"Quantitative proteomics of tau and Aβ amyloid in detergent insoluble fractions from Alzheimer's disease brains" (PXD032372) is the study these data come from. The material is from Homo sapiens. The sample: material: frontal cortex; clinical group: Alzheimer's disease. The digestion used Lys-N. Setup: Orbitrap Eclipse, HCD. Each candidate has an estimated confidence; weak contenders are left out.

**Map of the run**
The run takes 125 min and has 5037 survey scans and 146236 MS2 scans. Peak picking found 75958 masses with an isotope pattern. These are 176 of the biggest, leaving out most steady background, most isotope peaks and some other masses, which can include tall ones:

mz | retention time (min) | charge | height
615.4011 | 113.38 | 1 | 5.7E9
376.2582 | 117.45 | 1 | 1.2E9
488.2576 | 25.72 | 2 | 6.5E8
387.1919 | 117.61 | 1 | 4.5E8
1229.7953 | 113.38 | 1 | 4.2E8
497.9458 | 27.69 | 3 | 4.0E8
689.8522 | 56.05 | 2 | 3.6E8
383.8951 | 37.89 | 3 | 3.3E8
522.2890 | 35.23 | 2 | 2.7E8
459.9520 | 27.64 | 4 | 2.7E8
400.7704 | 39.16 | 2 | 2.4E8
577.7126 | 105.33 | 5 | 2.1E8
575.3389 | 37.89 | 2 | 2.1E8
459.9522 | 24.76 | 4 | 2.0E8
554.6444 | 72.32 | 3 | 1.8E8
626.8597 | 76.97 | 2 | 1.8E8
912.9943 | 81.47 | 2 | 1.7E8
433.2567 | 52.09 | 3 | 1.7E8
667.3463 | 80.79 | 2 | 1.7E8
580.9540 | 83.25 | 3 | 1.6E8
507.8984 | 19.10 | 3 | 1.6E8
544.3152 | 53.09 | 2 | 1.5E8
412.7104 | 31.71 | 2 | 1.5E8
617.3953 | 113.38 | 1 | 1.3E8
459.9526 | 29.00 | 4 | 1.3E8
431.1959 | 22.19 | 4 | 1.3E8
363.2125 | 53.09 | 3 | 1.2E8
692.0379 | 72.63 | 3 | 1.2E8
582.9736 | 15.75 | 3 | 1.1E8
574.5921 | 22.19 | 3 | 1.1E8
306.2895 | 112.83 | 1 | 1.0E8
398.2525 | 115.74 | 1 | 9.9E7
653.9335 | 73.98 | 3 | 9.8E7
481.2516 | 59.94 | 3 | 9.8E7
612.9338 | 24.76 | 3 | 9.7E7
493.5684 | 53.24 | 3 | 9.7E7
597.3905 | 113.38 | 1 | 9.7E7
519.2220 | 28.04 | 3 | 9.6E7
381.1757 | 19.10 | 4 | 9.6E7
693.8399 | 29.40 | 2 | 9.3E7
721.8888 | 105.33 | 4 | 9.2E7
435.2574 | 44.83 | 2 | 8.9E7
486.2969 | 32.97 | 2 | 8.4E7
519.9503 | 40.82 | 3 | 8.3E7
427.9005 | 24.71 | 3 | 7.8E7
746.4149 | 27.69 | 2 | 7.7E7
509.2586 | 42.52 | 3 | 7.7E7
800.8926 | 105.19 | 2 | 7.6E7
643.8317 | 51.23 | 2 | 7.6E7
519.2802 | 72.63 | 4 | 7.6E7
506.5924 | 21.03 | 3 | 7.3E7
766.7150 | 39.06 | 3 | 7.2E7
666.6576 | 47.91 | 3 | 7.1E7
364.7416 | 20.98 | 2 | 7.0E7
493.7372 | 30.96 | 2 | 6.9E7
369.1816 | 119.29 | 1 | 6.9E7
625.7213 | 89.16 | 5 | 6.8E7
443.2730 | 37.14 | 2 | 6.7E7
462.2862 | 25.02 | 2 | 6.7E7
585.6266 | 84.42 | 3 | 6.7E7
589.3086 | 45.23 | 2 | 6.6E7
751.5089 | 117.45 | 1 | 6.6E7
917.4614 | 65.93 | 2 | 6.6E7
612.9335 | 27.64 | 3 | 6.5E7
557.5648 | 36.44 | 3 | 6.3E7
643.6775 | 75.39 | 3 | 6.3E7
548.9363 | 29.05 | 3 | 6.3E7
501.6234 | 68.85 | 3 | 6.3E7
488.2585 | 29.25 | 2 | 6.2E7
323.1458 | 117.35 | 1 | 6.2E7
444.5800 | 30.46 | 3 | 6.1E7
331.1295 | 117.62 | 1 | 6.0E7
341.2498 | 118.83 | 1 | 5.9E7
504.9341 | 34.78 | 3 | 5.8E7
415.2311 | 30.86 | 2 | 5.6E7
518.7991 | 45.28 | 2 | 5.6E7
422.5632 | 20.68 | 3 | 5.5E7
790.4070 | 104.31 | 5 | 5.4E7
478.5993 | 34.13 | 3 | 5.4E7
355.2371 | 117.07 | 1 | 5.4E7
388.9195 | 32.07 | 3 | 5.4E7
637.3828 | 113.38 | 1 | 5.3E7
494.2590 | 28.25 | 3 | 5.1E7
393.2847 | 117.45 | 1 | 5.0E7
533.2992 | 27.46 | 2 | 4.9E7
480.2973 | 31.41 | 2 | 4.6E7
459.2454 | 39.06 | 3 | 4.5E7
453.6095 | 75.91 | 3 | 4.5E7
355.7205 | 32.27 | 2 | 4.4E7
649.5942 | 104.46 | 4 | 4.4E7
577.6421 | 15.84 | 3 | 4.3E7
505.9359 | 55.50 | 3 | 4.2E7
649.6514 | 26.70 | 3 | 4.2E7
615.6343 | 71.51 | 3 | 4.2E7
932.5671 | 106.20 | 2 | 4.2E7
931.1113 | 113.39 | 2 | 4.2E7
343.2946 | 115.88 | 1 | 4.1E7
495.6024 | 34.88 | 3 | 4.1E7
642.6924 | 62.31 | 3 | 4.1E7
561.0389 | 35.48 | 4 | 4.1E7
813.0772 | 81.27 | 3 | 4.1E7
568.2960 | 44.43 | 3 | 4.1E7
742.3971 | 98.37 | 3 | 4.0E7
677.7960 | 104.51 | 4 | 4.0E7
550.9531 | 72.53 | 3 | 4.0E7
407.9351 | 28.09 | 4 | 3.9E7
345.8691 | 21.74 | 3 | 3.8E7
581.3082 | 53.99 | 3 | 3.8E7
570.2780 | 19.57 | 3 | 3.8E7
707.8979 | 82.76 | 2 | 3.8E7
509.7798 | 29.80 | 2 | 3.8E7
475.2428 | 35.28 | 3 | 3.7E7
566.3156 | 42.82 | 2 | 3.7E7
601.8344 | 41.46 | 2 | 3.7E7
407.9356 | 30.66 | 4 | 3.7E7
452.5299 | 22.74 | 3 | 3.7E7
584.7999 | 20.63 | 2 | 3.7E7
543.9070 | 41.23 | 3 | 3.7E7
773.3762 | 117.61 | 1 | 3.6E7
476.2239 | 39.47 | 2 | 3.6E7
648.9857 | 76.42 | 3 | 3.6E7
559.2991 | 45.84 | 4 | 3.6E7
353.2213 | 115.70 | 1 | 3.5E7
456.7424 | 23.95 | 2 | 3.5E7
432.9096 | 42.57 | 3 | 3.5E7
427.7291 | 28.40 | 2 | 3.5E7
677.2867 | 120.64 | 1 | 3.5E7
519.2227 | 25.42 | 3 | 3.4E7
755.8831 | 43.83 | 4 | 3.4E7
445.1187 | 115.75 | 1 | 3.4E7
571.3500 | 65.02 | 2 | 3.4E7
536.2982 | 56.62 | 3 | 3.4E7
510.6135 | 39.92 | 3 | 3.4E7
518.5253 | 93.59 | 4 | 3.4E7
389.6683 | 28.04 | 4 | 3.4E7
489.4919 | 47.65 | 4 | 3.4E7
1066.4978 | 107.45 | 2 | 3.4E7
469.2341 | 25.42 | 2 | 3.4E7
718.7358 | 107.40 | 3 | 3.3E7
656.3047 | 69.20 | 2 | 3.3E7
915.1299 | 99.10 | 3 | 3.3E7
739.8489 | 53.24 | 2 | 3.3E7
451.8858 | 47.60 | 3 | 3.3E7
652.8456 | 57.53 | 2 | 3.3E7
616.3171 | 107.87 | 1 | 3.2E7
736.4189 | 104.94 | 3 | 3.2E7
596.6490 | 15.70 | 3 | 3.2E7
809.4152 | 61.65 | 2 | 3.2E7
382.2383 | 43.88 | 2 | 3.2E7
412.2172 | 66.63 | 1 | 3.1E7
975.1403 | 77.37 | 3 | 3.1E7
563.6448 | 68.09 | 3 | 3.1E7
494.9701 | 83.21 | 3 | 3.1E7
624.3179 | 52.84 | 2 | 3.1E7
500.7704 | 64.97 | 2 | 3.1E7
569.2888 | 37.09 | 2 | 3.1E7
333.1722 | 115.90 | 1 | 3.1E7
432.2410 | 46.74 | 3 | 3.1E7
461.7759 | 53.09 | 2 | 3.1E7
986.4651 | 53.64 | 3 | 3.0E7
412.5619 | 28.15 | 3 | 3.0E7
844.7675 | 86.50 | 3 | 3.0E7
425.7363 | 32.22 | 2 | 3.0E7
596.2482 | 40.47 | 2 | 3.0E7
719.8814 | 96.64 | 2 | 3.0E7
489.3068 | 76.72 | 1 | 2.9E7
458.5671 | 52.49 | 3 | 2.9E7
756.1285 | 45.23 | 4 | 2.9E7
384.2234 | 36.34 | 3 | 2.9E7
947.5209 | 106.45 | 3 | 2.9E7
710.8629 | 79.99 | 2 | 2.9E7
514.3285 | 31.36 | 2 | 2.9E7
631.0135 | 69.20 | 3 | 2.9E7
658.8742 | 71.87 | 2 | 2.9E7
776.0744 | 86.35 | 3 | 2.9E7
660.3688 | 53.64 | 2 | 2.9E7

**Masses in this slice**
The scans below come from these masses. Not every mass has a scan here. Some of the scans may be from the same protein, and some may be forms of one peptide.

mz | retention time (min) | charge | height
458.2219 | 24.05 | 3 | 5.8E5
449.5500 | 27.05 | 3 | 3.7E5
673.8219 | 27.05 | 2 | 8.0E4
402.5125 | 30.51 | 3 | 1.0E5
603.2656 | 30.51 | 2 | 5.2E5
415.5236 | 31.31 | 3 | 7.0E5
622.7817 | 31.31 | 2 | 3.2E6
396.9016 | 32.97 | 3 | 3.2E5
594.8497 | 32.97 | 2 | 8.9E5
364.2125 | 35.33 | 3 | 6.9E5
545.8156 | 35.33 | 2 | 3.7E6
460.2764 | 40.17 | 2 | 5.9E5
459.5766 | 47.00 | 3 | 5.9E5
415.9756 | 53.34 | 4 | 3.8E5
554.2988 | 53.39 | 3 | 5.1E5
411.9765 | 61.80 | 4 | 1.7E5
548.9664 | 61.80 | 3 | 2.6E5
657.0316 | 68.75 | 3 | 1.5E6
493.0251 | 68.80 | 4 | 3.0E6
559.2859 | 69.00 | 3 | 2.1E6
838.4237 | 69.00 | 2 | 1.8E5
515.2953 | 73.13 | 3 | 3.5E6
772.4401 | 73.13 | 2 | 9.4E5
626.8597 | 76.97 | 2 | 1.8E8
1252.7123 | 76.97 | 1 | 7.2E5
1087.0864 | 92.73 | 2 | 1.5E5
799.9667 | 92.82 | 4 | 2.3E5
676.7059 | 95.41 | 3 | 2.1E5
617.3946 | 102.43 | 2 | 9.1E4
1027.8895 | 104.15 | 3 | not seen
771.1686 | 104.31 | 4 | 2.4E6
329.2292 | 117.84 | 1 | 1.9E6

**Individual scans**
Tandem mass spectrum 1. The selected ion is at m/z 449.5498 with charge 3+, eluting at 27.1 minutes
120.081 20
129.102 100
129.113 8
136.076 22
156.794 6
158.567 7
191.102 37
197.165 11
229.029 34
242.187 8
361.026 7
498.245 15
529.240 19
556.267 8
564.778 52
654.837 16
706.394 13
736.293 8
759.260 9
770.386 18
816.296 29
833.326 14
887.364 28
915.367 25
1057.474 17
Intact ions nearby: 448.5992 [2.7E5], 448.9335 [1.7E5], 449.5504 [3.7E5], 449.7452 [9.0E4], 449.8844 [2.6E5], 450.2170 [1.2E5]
Annotation: 191.102 y2 | 242.187 b2 | 1057.474 b9 | 529.240 b9++ | 129.113 immonium R
Proposed peptide: KLPC[+57.0215]RDDDGVTA
P(correct): 0.90
Source protein: ARF GTPase-activating protein GIT1 (GIT1, Q9Y2X7)

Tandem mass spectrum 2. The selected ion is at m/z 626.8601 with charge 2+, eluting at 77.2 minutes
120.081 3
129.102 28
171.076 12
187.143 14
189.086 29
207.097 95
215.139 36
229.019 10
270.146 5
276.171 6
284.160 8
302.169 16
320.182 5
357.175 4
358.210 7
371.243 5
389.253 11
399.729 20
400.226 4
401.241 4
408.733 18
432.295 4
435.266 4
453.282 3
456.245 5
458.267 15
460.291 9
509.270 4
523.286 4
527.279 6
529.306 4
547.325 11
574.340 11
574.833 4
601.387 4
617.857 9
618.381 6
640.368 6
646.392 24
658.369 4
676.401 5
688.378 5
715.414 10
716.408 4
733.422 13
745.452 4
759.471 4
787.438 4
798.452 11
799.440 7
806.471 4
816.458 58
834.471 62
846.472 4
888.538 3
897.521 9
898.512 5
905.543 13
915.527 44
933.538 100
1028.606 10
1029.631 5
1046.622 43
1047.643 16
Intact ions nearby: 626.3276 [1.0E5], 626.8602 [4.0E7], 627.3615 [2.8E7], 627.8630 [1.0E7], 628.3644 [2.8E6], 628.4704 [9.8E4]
Annotation: 207.097 y2 | 320.182 y3 | 276.171 b2 | 389.253 b3 | 460.291 b4 | 547.325 b5 | 646.392 b6 | 733.422 b7 | 834.471 b8 | 933.538 b9 | 1046.622 b10 | 574.340 b11++ | 189.086 y2-H2O | 302.169 y3-H2O | 401.241 y4-H2O | 371.243 b3-H2O | 715.414 b7-H2O | 358.210 b7-H2O++ | 816.458 b8-H2O | 408.733 b8-H2O++ | 915.527 b9-H2O | 458.267 b9-H2O++ | 1028.606 b10-H2O | 432.295 a4 | 806.471 a8 | 905.543 a9 | 617.857 precursor-H2O++ | 187.143 int. LT-CO | 215.139 int. LT | 120.081 immonium F
Proposed peptide: KFLASVSTVLTS
P(correct): 0.99
Source protein: Hemoglobin subunit alpha (HBA1, P69905) (or a close relative)

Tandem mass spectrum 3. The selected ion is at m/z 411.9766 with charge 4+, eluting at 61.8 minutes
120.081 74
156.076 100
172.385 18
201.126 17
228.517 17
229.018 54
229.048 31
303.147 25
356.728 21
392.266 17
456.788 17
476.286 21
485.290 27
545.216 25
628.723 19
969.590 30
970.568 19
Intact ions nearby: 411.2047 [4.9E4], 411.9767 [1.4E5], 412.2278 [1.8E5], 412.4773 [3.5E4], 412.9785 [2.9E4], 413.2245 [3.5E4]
Annotation: 156.076 y1 | 303.147 y2 | 356.728 b6++ | 456.788 b8++ | 969.590 b9 | 485.290 b9++ | 545.216 y4-H2O | 476.286 b9-H2O++ | 201.126 int. TV | 120.081 immonium F
Proposed peptide: KNIRTVVTGIEMFH
P(correct): 0.90
Source protein: Elongation factor Tu, mitochondrial (TUFM, P49411)

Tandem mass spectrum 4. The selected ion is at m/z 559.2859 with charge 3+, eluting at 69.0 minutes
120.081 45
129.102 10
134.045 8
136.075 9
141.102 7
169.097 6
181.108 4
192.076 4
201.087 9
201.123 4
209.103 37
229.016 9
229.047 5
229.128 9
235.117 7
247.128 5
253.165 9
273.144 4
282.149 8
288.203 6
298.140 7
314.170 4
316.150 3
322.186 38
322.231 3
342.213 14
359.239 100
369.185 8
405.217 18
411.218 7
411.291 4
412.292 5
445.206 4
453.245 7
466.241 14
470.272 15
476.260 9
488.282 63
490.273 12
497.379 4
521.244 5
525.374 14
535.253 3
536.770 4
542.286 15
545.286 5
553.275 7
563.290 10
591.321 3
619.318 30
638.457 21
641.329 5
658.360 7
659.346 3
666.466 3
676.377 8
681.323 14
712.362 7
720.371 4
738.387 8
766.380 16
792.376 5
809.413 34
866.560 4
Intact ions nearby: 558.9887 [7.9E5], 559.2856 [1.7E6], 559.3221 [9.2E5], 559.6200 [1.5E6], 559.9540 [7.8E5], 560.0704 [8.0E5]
Annotation: 134.045 y1 | 247.128 y2 | 641.329 y6 | 712.362 y7 | 809.413 y8 | 209.103 b2 | 322.186 b3 | 490.273 b5 | 619.318 b6 | 766.380 b7 | 316.150 y3-H2O | 181.108 a2 | 591.321 a6 | 738.387 a7 | 553.275 precursor-H2O+++ | 298.140 int. PAE | 445.206 int. PAEF | 476.260 int. PAVHA | 563.290 int. PAVHAS | 120.081 immonium F
Proposed peptide: AHLPAEFTPAVHASLD
P(correct): 0.99
Source protein: Hemoglobin subunit alpha (HBA1, P69905) (or a close relative)

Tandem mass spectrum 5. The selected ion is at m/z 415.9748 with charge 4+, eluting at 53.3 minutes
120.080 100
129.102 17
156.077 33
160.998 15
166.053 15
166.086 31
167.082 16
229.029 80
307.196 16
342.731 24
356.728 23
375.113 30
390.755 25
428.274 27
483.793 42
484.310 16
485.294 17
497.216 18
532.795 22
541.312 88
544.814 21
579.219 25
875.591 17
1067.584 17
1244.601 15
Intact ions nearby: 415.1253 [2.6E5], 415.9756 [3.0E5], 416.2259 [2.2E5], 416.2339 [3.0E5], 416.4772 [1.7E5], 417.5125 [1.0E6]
Against scan 3, this peptide measures about 15.99 Da heavier. Recurring here: scan 3's b6++, b9++ and y1.
Annotation: 156.077 y1 | 579.219 y4 | 307.196 b5++ | 356.728 b6++ | 485.294 b9++ | 120.080 immonium F
Proposed peptide: KNIRTVVTGIEM[+15.9949]FH
P(correct): 0.90
Source protein: Elongation factor Tu, mitochondrial (TUFM, P49411)

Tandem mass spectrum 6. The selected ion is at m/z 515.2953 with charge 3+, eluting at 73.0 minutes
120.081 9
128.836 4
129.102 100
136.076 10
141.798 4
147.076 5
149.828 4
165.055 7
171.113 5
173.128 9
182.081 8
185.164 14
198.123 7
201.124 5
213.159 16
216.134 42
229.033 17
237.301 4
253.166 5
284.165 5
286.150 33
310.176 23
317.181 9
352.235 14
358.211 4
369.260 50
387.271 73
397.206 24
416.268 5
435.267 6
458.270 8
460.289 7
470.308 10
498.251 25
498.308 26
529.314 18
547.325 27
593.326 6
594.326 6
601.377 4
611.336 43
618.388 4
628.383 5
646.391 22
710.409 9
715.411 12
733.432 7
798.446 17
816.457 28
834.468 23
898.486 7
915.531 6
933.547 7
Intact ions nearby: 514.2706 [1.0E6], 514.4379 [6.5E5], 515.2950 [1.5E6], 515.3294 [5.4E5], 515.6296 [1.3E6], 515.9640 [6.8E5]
Against scan 2, this peptide measures about 291.16 Da heavier. Shared peaks include scan 2's b4, b5, b6, b7, b8 and b9. Moved by the same mass: that scan's y2 to 498.251 (y4 here), y3 to 611.336 (y5 here).
Annotation: 182.081 y1 | 310.176 y2 | 397.206 y3 | 498.251 y4 | 611.336 y5 | 710.409 y6 | 898.486 y8 | 460.289 b4 | 547.325 b5 | 646.391 b6 | 733.432 b7 | 834.468 b8 | 933.547 b9 | 147.076 y2-NH3++ | 593.326 y5-H2O | 529.314 b5-H2O | 628.383 b6-H2O | 715.411 b7-H2O | 358.211 b7-H2O++ | 816.457 b8-H2O | 915.531 b9-H2O | 458.270 b9-H2O++ | 173.128 int. TV-CO | 185.164 int. VL-CO | 198.123 int. SK-H2O | 201.124 int. TV | 213.159 int. VL | 216.134 int. SK | 317.181 int. TSK | 120.081 immonium F | 136.076 immonium Y
Proposed peptide: KFLASVSTVLTSKY
P(correct): 0.99
Source protein: Hemoglobin subunit alpha (HBA1, P69905) (or a close relative)

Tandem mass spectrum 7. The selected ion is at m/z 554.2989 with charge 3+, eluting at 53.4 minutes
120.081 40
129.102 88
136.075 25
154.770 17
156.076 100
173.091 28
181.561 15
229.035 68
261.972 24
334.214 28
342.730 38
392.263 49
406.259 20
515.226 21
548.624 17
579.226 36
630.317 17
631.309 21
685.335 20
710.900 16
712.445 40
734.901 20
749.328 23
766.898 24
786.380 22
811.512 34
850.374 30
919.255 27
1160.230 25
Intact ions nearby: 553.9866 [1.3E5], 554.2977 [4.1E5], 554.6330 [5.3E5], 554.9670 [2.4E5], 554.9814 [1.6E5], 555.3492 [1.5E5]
Annotation: 156.076 y1 | 579.226 y4 | 749.328 y6 | 850.374 y7 | 766.898 y13++ | 712.445 b6 | 811.512 b7 | 406.259 b7++ | 515.226 y4-CH4SO | 786.380 y7-CH4SO | 734.901 y13-CH4SO++ | 548.624 precursor-NH3+++ | 120.081 immonium F
Proposed peptide: KNIRTVVTGIEM[+15.9949]FH
P(correct): 0.90
Source protein: Elongation factor Tu, mitochondrial (TUFM, P49411)

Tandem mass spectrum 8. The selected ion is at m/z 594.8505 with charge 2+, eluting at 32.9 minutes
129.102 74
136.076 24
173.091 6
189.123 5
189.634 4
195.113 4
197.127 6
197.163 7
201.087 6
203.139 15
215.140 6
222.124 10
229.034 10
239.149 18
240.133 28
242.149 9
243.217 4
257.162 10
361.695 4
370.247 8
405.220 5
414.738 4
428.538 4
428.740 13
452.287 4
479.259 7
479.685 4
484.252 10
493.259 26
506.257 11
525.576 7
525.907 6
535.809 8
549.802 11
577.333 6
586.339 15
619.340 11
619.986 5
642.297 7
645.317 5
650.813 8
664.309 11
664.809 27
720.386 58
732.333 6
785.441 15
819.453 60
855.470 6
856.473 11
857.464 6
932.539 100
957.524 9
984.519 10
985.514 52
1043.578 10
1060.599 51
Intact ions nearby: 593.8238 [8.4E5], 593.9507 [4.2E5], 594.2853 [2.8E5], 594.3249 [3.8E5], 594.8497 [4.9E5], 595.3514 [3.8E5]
Annotation: 506.257 y4 | 619.340 y5 | 720.386 y6 | 819.453 y7 | 932.539 y8 | 1060.599 y9 | 257.162 b2 | 370.247 b3 | 1043.578 y9-NH3 | 239.149 b2-H2O | 240.133 b2-NH3 | 452.287 b4-NH3 | 586.339 precursor-NH3++ | 197.127 int. TI-H2O | 215.140 int. TI | 242.149 int. QL
Proposed peptide: KQLVTITTRE
P(correct): 0.99
Source protein: ARF GTPase-activating protein GIT1 (GIT1, Q9Y2X7)

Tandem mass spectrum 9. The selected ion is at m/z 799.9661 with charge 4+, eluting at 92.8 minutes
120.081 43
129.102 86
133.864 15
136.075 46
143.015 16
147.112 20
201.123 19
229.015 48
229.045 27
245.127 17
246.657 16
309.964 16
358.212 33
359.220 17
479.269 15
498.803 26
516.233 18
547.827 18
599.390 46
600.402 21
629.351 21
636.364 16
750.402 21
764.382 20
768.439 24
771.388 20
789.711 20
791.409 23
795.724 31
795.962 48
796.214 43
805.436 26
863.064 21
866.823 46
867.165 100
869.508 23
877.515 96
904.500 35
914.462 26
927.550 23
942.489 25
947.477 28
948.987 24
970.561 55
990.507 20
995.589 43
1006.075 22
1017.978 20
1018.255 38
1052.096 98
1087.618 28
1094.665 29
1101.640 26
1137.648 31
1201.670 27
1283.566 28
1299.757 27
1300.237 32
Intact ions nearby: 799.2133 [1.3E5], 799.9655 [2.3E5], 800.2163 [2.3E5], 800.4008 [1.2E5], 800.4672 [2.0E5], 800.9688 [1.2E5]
Annotation: 147.112 y1 | 970.561 y19++ | 1052.096 y20++ | 1101.640 y21++ | 1201.670 y23++ | 1299.757 y25++ | 866.823 y25+++ | 599.390 b5 | 995.589 b9 | 1094.665 b10 | 547.827 b10++ | 877.515 b16++ | 1006.075 b19++ | 129.102 y1-H2O | 795.724 precursor-NH3++++ | 358.212 int. PFL | 120.081 immonium F | 136.075 immonium Y | 867.165 y25+++ M+1
Proposed peptide: KPFLLPVEAVYSVPGRGTVVTGTLERGILK
P(correct): 0.90
Source protein: Elongation factor Tu, mitochondrial (TUFM, P49411)

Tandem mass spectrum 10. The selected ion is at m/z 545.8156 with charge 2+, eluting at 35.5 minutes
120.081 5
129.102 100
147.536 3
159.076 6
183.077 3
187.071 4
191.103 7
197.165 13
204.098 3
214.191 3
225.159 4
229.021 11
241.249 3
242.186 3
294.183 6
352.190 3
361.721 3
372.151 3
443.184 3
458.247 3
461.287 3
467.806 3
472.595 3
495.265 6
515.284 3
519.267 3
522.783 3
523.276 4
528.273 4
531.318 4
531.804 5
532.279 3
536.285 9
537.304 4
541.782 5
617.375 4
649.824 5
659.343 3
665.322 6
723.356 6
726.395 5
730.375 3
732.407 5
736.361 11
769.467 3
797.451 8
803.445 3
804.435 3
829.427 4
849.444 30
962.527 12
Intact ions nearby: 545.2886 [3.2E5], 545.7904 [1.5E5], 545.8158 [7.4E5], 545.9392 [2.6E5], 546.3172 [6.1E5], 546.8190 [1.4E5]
Annotation: 294.183 y2 | 536.285 y6 | 665.322 y7 | 736.361 y8 | 849.444 y9 | 962.527 y10 | 242.186 b2 | 797.451 b9 | 225.159 b2-NH3 | 214.191 a2 | 537.304 precursor-NH3++ | 120.081 immonium F
Proposed peptide: KILAEGGGAKF
P(correct): 0.99
Source protein: Elongation factor Tu, mitochondrial (TUFM, P49411)

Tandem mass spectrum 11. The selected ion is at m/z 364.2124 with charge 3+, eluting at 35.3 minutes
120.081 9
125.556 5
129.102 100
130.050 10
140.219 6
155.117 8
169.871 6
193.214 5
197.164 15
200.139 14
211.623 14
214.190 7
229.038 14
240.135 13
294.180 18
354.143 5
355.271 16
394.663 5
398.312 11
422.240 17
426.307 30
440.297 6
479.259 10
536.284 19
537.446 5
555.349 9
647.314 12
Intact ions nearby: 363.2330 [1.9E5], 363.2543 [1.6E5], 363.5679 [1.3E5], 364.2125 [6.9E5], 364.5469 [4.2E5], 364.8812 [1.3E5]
Annotation: 294.180 y2 | 422.240 y4 | 211.623 y4++ | 479.259 y5 | 240.135 y5++ | 536.284 y6 | 355.271 b3 | 426.307 b4 | 555.349 b5 | 647.314 y7-H2O | 214.190 a2 | 398.312 a4 | 200.139 int. AK | 120.081 immonium F
Proposed peptide: KILAEGGGAKF
P(correct): 0.99
Source protein: Elongation factor Tu, mitochondrial (TUFM, P49411)

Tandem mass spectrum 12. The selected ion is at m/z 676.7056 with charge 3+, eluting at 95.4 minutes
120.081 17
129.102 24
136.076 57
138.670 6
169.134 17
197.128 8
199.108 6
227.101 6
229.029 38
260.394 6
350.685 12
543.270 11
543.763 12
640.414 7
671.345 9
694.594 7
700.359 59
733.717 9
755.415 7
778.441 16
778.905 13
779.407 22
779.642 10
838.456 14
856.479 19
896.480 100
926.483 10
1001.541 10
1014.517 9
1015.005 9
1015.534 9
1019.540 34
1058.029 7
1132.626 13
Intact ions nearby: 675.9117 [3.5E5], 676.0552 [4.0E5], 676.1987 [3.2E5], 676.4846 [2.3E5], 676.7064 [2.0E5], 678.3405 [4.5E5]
Annotation: 700.359 y6 | 350.685 y6++ | 896.480 y8 | 640.414 b6 | 856.479 b8 | 1019.540 b9 | 1132.626 b10 | 169.134 b3-H2O++ | 838.456 b8-H2O | 1001.541 b9-H2O | 197.128 int. PV | 136.076 immonium Y
Proposed peptide: KLLDAVDTYIPVPARDLE
P(correct): 0.90
Source protein: Elongation factor Tu, mitochondrial (TUFM, P49411)

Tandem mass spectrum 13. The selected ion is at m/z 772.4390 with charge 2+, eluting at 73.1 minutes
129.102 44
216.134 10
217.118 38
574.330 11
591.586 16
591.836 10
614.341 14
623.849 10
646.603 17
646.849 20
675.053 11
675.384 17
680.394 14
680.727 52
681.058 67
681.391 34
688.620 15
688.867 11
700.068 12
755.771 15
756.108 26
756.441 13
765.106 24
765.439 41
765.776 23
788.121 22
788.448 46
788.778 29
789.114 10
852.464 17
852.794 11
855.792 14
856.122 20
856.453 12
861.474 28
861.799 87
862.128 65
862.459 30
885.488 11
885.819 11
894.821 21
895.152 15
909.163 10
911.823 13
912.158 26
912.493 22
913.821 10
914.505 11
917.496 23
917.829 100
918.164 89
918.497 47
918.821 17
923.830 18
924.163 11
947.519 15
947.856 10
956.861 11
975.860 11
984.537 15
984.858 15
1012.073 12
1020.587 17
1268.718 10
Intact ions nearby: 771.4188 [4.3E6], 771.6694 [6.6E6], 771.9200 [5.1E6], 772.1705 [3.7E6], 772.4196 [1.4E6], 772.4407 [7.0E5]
Annotation: 1268.718 y12 | 574.330 b11++
Proposed peptide: KFLASVSTVLTSKY
P(correct): 0.30
Source protein: Hemoglobin subunit alpha (HBA1, P69905) (or a close relative), if the peptide is right

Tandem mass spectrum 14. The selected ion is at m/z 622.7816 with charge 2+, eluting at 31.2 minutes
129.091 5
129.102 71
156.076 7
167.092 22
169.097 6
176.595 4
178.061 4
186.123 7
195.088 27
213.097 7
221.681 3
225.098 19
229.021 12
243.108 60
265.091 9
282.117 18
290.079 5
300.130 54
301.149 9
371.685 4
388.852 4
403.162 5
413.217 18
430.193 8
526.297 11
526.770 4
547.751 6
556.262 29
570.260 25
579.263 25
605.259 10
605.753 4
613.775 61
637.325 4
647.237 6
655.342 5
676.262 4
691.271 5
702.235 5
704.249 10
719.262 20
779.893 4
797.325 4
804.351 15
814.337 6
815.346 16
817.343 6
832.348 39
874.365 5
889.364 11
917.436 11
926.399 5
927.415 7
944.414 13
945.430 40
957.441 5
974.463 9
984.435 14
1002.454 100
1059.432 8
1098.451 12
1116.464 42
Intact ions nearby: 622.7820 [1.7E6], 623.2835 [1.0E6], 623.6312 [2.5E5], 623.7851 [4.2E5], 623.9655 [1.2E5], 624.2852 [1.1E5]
Annotation: 243.108 y2 | 300.130 y3 | 413.217 y4 | 526.297 y5 | 655.342 y6 | 944.414 y8 | 1059.432 y9 | 1116.464 y10 | 186.123 b2 | 301.149 b3 | 430.193 b4 | 719.262 b6 | 832.348 b7 | 945.430 b8 | 1002.454 b9 | 570.260 b10++ | 225.098 y2-H2O | 282.117 y3-H2O | 637.325 y6-H2O | 926.399 y8-H2O | 1098.451 y10-H2O | 169.097 b2-NH3 | 702.235 b6-NH3 | 814.337 b7-H2O | 927.415 b8-H2O | 984.435 b9-H2O | 691.271 a6 | 804.351 a7 | 917.436 a8 | 974.463 a9 | 613.775 precursor-H2O++ | 167.092 int. GH-CO | 195.088 int. GH | 290.079 int. EC[+57.0215] | 403.162 int. C[+57.0215]EL
Proposed peptide: KGDEC[+57.0215]ELLGHS
P(correct): 0.99
Source protein: Elongation factor Tu, mitochondrial (TUFM, P49411)

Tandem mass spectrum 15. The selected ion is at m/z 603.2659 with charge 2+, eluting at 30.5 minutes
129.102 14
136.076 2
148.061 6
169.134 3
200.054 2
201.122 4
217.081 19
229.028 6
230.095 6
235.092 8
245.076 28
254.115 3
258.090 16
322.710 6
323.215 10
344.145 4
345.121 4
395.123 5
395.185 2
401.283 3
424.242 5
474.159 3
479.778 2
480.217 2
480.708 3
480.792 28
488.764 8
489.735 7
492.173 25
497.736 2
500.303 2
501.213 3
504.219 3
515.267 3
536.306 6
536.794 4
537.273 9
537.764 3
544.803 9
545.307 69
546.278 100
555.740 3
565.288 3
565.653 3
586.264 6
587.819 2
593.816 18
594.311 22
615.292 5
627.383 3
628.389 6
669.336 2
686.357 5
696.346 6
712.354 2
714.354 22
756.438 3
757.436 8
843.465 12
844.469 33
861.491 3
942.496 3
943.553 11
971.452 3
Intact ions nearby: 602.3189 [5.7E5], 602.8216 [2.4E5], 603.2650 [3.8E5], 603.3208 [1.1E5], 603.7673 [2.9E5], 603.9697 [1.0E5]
Annotation: 148.061 y1 | 235.092 y2 | 395.123 y3 | 492.173 y4 | 615.292 b5 | 714.354 b6 | 971.452 b8 | 217.081 y2-H2O | 474.159 y4-H2O | 696.346 b6-H2O | 686.357 a6
Proposed peptide: KHDSFVPC[+57.0215]SE
P(correct): 0.99
Source protein: ARF GTPase-activating protein GIT1 (GIT1, Q9Y2X7)

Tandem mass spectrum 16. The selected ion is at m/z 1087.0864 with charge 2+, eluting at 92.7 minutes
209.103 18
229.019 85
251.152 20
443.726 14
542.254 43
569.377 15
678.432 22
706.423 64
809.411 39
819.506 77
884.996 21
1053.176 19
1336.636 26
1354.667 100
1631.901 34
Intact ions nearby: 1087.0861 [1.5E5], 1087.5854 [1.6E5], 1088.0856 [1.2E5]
Compared with scan 4, this peptide measures about 497.32 Da heavier. Recurring here: scan 4's y8. Moved by the same mass: that scan's b2 to 706.423 (b7 here), b3 to 819.506 (b8 here).
Annotation: 542.254 y5 | 809.411 y8 | 1354.667 y13 | 569.377 b6 | 706.423 b7 | 819.506 b8 | 1631.901 b16 | 884.996 b17++ | 1336.636 y13-H2O | 678.432 a7 | 209.103 int. AH | 251.152 int. HL
Proposed peptide: LVTLAAHLPAEFTPAVHASLD
P(correct): 0.90
Source protein: Hemoglobin subunit alpha (HBA1, P69905) (or a close relative)

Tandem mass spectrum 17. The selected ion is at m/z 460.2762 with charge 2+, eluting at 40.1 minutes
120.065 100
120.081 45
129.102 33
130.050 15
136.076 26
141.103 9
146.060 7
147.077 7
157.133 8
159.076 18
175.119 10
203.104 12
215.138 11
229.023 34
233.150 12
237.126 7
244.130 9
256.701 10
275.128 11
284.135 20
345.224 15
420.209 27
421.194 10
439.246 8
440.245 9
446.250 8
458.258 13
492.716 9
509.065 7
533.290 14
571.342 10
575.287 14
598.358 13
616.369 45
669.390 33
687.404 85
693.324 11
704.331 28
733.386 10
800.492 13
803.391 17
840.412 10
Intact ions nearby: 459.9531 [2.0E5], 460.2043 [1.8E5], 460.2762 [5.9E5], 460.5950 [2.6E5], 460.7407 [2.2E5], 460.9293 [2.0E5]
Annotation: 120.065 y1 | 233.150 y2 | 616.369 b6 | 687.404 b7 | 800.492 b8 | 215.138 y2-H2O | 458.258 y5-H2O | 571.342 y6-H2O | 598.358 b6-H2O | 669.390 b7-H2O | 203.104 int. TT | 244.130 int. TAA
Proposed peptide: KTTLTAAIT
P(correct): 0.90
Source protein: Elongation factor Tu, mitochondrial (TUFM, P49411)

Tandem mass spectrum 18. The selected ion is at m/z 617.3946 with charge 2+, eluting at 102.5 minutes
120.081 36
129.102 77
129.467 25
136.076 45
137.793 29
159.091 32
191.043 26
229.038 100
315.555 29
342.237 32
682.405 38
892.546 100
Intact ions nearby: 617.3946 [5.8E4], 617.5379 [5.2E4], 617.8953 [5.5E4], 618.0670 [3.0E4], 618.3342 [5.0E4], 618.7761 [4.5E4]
Annotation: 342.237 y3 | 682.405 b6 | 892.546 b8
Proposed peptide: KPIELTPLPLL
P(correct): 0.60
Source protein: Serine/threonine-protein phosphatase 2A 56 kDa regulatory subunit epsilon isoform (PPP2R5E, Q16537), if the peptide is right

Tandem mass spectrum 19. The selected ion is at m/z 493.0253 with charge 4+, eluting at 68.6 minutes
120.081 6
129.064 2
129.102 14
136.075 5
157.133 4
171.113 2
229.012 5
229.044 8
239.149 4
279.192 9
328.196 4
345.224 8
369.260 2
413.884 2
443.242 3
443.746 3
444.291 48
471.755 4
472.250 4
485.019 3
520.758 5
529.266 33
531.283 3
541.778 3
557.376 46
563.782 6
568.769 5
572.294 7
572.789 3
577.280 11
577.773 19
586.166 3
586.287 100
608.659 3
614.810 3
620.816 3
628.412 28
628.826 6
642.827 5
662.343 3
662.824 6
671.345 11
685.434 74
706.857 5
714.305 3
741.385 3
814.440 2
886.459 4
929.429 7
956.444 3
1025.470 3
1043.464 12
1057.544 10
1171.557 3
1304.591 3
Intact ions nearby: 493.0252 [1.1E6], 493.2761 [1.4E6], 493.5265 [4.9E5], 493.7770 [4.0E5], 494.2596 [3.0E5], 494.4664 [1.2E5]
Annotation: 345.224 y3 | 444.291 y4 | 557.376 y5 | 279.192 y5++ | 628.412 y6 | 685.434 y7 | 814.440 b7 | 443.242 b8++ | 471.755 b9++ | 529.266 b10++ | 1171.557 b11 | 586.287 b11++ | 642.827 b12++ | 671.345 b13++ | 706.857 b14++ | 171.113 y2-H2O | 328.196 y3-NH3 | 520.758 b10-NH3++ | 577.280 b11-H2O++ | 577.773 b11-NH3++ | 662.824 b13-NH3++ | 129.064 int. AG | 369.260 int. LVR | 443.746 b8++ M+1
Proposed peptide: KSLERAEAGDNLGALVRGL
P(correct): 0.99
Source protein: Elongation factor Tu, mitochondrial (TUFM, P49411)

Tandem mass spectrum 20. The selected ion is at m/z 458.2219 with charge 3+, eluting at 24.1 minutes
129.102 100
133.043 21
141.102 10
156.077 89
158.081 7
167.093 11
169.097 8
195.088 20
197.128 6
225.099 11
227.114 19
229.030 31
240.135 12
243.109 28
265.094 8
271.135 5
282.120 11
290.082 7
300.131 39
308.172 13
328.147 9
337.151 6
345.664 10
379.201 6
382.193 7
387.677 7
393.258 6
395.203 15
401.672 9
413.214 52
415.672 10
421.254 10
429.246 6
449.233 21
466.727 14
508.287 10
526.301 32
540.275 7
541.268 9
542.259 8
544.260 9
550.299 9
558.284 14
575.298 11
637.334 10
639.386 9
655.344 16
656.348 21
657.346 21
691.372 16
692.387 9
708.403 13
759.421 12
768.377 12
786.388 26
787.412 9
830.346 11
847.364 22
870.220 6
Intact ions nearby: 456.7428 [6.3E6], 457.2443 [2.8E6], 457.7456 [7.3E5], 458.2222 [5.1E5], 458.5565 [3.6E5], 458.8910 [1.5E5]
Compared with scan 14, the neutral mass is about 128.10 Da heavier. Shared peaks include scan 14's y2, y3, y4, y5 and y6. Shifted by that mass: scan 14's b3 to 429.246 (b4 here), b4 to 558.284 (b5 here), b6 to 847.364 (b7 here).
Annotation: 243.109 y2 | 300.131 y3 | 413.214 y4 | 526.301 y5 | 655.344 y6 | 129.102 b2++ | 429.246 b4 | 558.284 b5 | 847.364 b7 | 225.099 y2-H2O | 282.120 y3-H2O | 395.203 y4-H2O | 508.287 y5-H2O | 637.334 y6-H2O | 540.275 b5-H2O | 541.268 b5-NH3 | 271.135 b5-NH3++ | 830.346 b7-NH3 | 415.672 b7-NH3++ | 167.093 int. GH-CO | 195.088 int. GH | 290.082 int. EC[+57.0215] | 308.172 int. LGH | 421.254 int. LLGH | 133.043 immonium C(cam)
Proposed peptide: KKGDEC[+57.0215]ELLGHS
P(correct): 0.99
Source protein: Elongation factor Tu, mitochondrial (TUFM, P49411)

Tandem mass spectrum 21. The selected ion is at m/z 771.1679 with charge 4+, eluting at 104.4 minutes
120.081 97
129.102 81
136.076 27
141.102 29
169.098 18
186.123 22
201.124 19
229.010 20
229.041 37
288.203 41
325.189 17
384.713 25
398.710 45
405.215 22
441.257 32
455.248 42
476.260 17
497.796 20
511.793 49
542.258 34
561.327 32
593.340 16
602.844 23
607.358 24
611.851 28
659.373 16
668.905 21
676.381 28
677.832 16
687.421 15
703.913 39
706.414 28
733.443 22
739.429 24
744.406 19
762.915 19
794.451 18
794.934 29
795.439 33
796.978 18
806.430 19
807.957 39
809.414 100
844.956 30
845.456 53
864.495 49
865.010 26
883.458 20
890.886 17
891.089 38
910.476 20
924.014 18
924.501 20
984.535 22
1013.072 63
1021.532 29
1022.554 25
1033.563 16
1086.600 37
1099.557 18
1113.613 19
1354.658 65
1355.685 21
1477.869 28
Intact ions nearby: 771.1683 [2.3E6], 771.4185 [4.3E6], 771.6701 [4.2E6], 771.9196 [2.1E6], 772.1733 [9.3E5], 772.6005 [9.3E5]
Against scan 16, the neutral mass is about 908.48 Da heavier. The peaks in common include that scan's y5, y8 and y13. Shifted by that mass: that scan's b6 to 1477.869 (b13 here).
Annotation: 542.258 y5 | 809.414 y8 | 405.215 y8++ | 1354.658 y13 | 677.832 y13++ | 398.710 b6++ | 455.248 b7++ | 511.793 b8++ | 561.327 b9++ | 611.851 b10++ | 703.913 b12++ | 1477.869 b13 | 739.429 b13++ | 807.957 b14++ | 864.495 b15++ | 1013.072 b18++ | 1086.600 b19++ | 1021.532 y20-H2O++ | 602.844 b10-H2O++ | 141.102 int. PA-CO | 169.098 int. PA | 201.124 int. LS | 476.260 int. PAVHA | 120.081 immonium F
Proposed peptide: KLLSH[+57.0215]C[+57.0215]LLVTLAAHLPAEFTPAVHASLD
P(correct): 0.50
Other possibilities: [+57.0215]-KLLSHC[+57.0215]LLVTLAAHLPAEFTPAVHASLD (0.20); K[+57.0215]LLSHC[+57.0215]LLVTLAAHLPAEFTPAVHASLD (0.10)
Localization is not certain.
Source protein: Hemoglobin subunit alpha (HBA1, P69905) (or a close relative)

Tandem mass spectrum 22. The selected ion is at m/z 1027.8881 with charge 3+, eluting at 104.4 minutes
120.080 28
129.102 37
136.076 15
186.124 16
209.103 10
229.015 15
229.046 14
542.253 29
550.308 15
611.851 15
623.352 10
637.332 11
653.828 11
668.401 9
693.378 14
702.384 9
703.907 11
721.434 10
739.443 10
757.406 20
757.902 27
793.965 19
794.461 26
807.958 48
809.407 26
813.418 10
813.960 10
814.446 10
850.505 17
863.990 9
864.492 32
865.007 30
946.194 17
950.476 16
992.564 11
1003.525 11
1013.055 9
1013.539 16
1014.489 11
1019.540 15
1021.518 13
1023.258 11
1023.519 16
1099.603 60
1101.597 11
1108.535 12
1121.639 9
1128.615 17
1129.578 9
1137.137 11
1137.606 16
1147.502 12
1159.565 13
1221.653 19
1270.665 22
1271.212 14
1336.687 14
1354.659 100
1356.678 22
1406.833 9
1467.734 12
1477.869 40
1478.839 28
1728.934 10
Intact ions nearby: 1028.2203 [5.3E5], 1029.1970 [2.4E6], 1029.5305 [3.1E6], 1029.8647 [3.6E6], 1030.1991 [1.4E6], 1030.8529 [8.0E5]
Annotation: 542.253 y5 | 809.407 y8 | 1354.659 y13 | 1467.734 y14 | 1121.639 b9 | 611.851 b10++ | 668.401 b11++ | 1406.833 b12 | 703.907 b12++ | 1477.869 b13 | 739.443 b13++ | 807.958 b14++ | 864.492 b15++ | 1013.055 b18++ | 1137.137 b20++ | 1128.615 b20-NH3++ | 120.080 immonium F
Proposed peptide: KLLSH[+57.0215]C[+57.0215]LLVTLAAHLPAEFTPAVHASLD
P(correct): 0.25
Source protein: Hemoglobin subunit alpha (HBA1, P69905) (or a close relative), if the peptide is right

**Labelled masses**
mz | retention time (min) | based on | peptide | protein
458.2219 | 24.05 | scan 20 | KKGDEC[+57.0215]ELLGHS | TUFM
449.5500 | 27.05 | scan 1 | KLPC[+57.0215]RDDDGVTA | GIT1
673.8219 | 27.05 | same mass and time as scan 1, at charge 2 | KLPC[+57.0215]RDDDGVTA | GIT1
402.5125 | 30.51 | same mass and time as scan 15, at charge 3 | KHDSFVPC[+57.0215]SE | GIT1
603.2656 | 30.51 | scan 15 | KHDSFVPC[+57.0215]SE | GIT1
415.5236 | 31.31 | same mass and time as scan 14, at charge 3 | KGDEC[+57.0215]ELLGHS | TUFM
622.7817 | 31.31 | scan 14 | KGDEC[+57.0215]ELLGHS | TUFM
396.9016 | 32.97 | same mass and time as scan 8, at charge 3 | KQLVTITTRE | GIT1
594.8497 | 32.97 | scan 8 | KQLVTITTRE | GIT1
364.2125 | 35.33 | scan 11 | KILAEGGGAKF | TUFM
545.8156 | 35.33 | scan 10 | KILAEGGGAKF | TUFM
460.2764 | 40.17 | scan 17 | KTTLTAAIT | TUFM
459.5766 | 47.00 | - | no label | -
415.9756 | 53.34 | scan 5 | KNIRTVVTGIEM[+15.9949]FH | TUFM
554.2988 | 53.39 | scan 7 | KNIRTVVTGIEM[+15.9949]FH | TUFM
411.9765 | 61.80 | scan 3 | KNIRTVVTGIEMFH | TUFM
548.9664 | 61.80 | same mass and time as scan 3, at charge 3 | KNIRTVVTGIEMFH | TUFM
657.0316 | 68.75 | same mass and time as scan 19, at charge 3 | KSLERAEAGDNLGALVRGL | TUFM
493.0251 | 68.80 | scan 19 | KSLERAEAGDNLGALVRGL | TUFM
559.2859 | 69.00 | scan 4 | AHLPAEFTPAVHASLD | HBA1 (or a close relative)
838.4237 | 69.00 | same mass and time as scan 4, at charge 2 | AHLPAEFTPAVHASLD | HBA1 (or a close relative)
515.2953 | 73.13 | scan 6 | KFLASVSTVLTSKY | HBA1 (or a close relative)
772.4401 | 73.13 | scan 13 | KFLASVSTVLTSKY (only a guess) | HBA1 (or a close relative), if the peptide is right
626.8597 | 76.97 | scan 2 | KFLASVSTVLTS | HBA1 (or a close relative)
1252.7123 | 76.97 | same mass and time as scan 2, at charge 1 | KFLASVSTVLTS | HBA1 (or a close relative)
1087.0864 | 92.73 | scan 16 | LVTLAAHLPAEFTPAVHASLD | HBA1 (or a close relative)
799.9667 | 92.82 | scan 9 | KPFLLPVEAVYSVPGRGTVVTGTLERGILK | TUFM
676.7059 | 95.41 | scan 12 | KLLDAVDTYIPVPARDLE | TUFM
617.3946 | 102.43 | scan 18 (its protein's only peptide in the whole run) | KPIELTPLPLL (uncertain) | PPP2R5E, if the peptide is right (rests on one peptide)
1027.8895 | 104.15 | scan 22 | KLLSH[+57.0215]C[+57.0215]LLVTLAAHLPAEFTPAVHASLD (only a guess) | HBA1 (or a close relative), if the peptide is right
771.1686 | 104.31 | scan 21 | KLLSH[+57.0215]C[+57.0215]LLVTLAAHLPAEFTPAVHASLD (site uncertain) | HBA1 (or a close relative)
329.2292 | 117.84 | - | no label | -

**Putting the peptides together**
- Scans 1, 8 and 15: 3 peptides of ARF GTPase-activating protein GIT1 (GIT1, Q9Y2X7). These scans cover residues 119-130, 667-676 and 749-758 of its 761 residues.
- Scans 2, 4, 6, 16 and 21: 5 peptides of Hemoglobin subunit alpha (HBA1, P69905). These scans cover residues 100-141 of its 142 residues. Scans 13 and 22 may belong here too.
- Scans 3, 5, 7, 9, 10, 11, 12, 14, 17, 19 and 20: 8 peptides of Elongation factor Tu, mitochondrial (TUFM, P49411). These scans cover residues 73-92 and 241-332 of its 455 residues.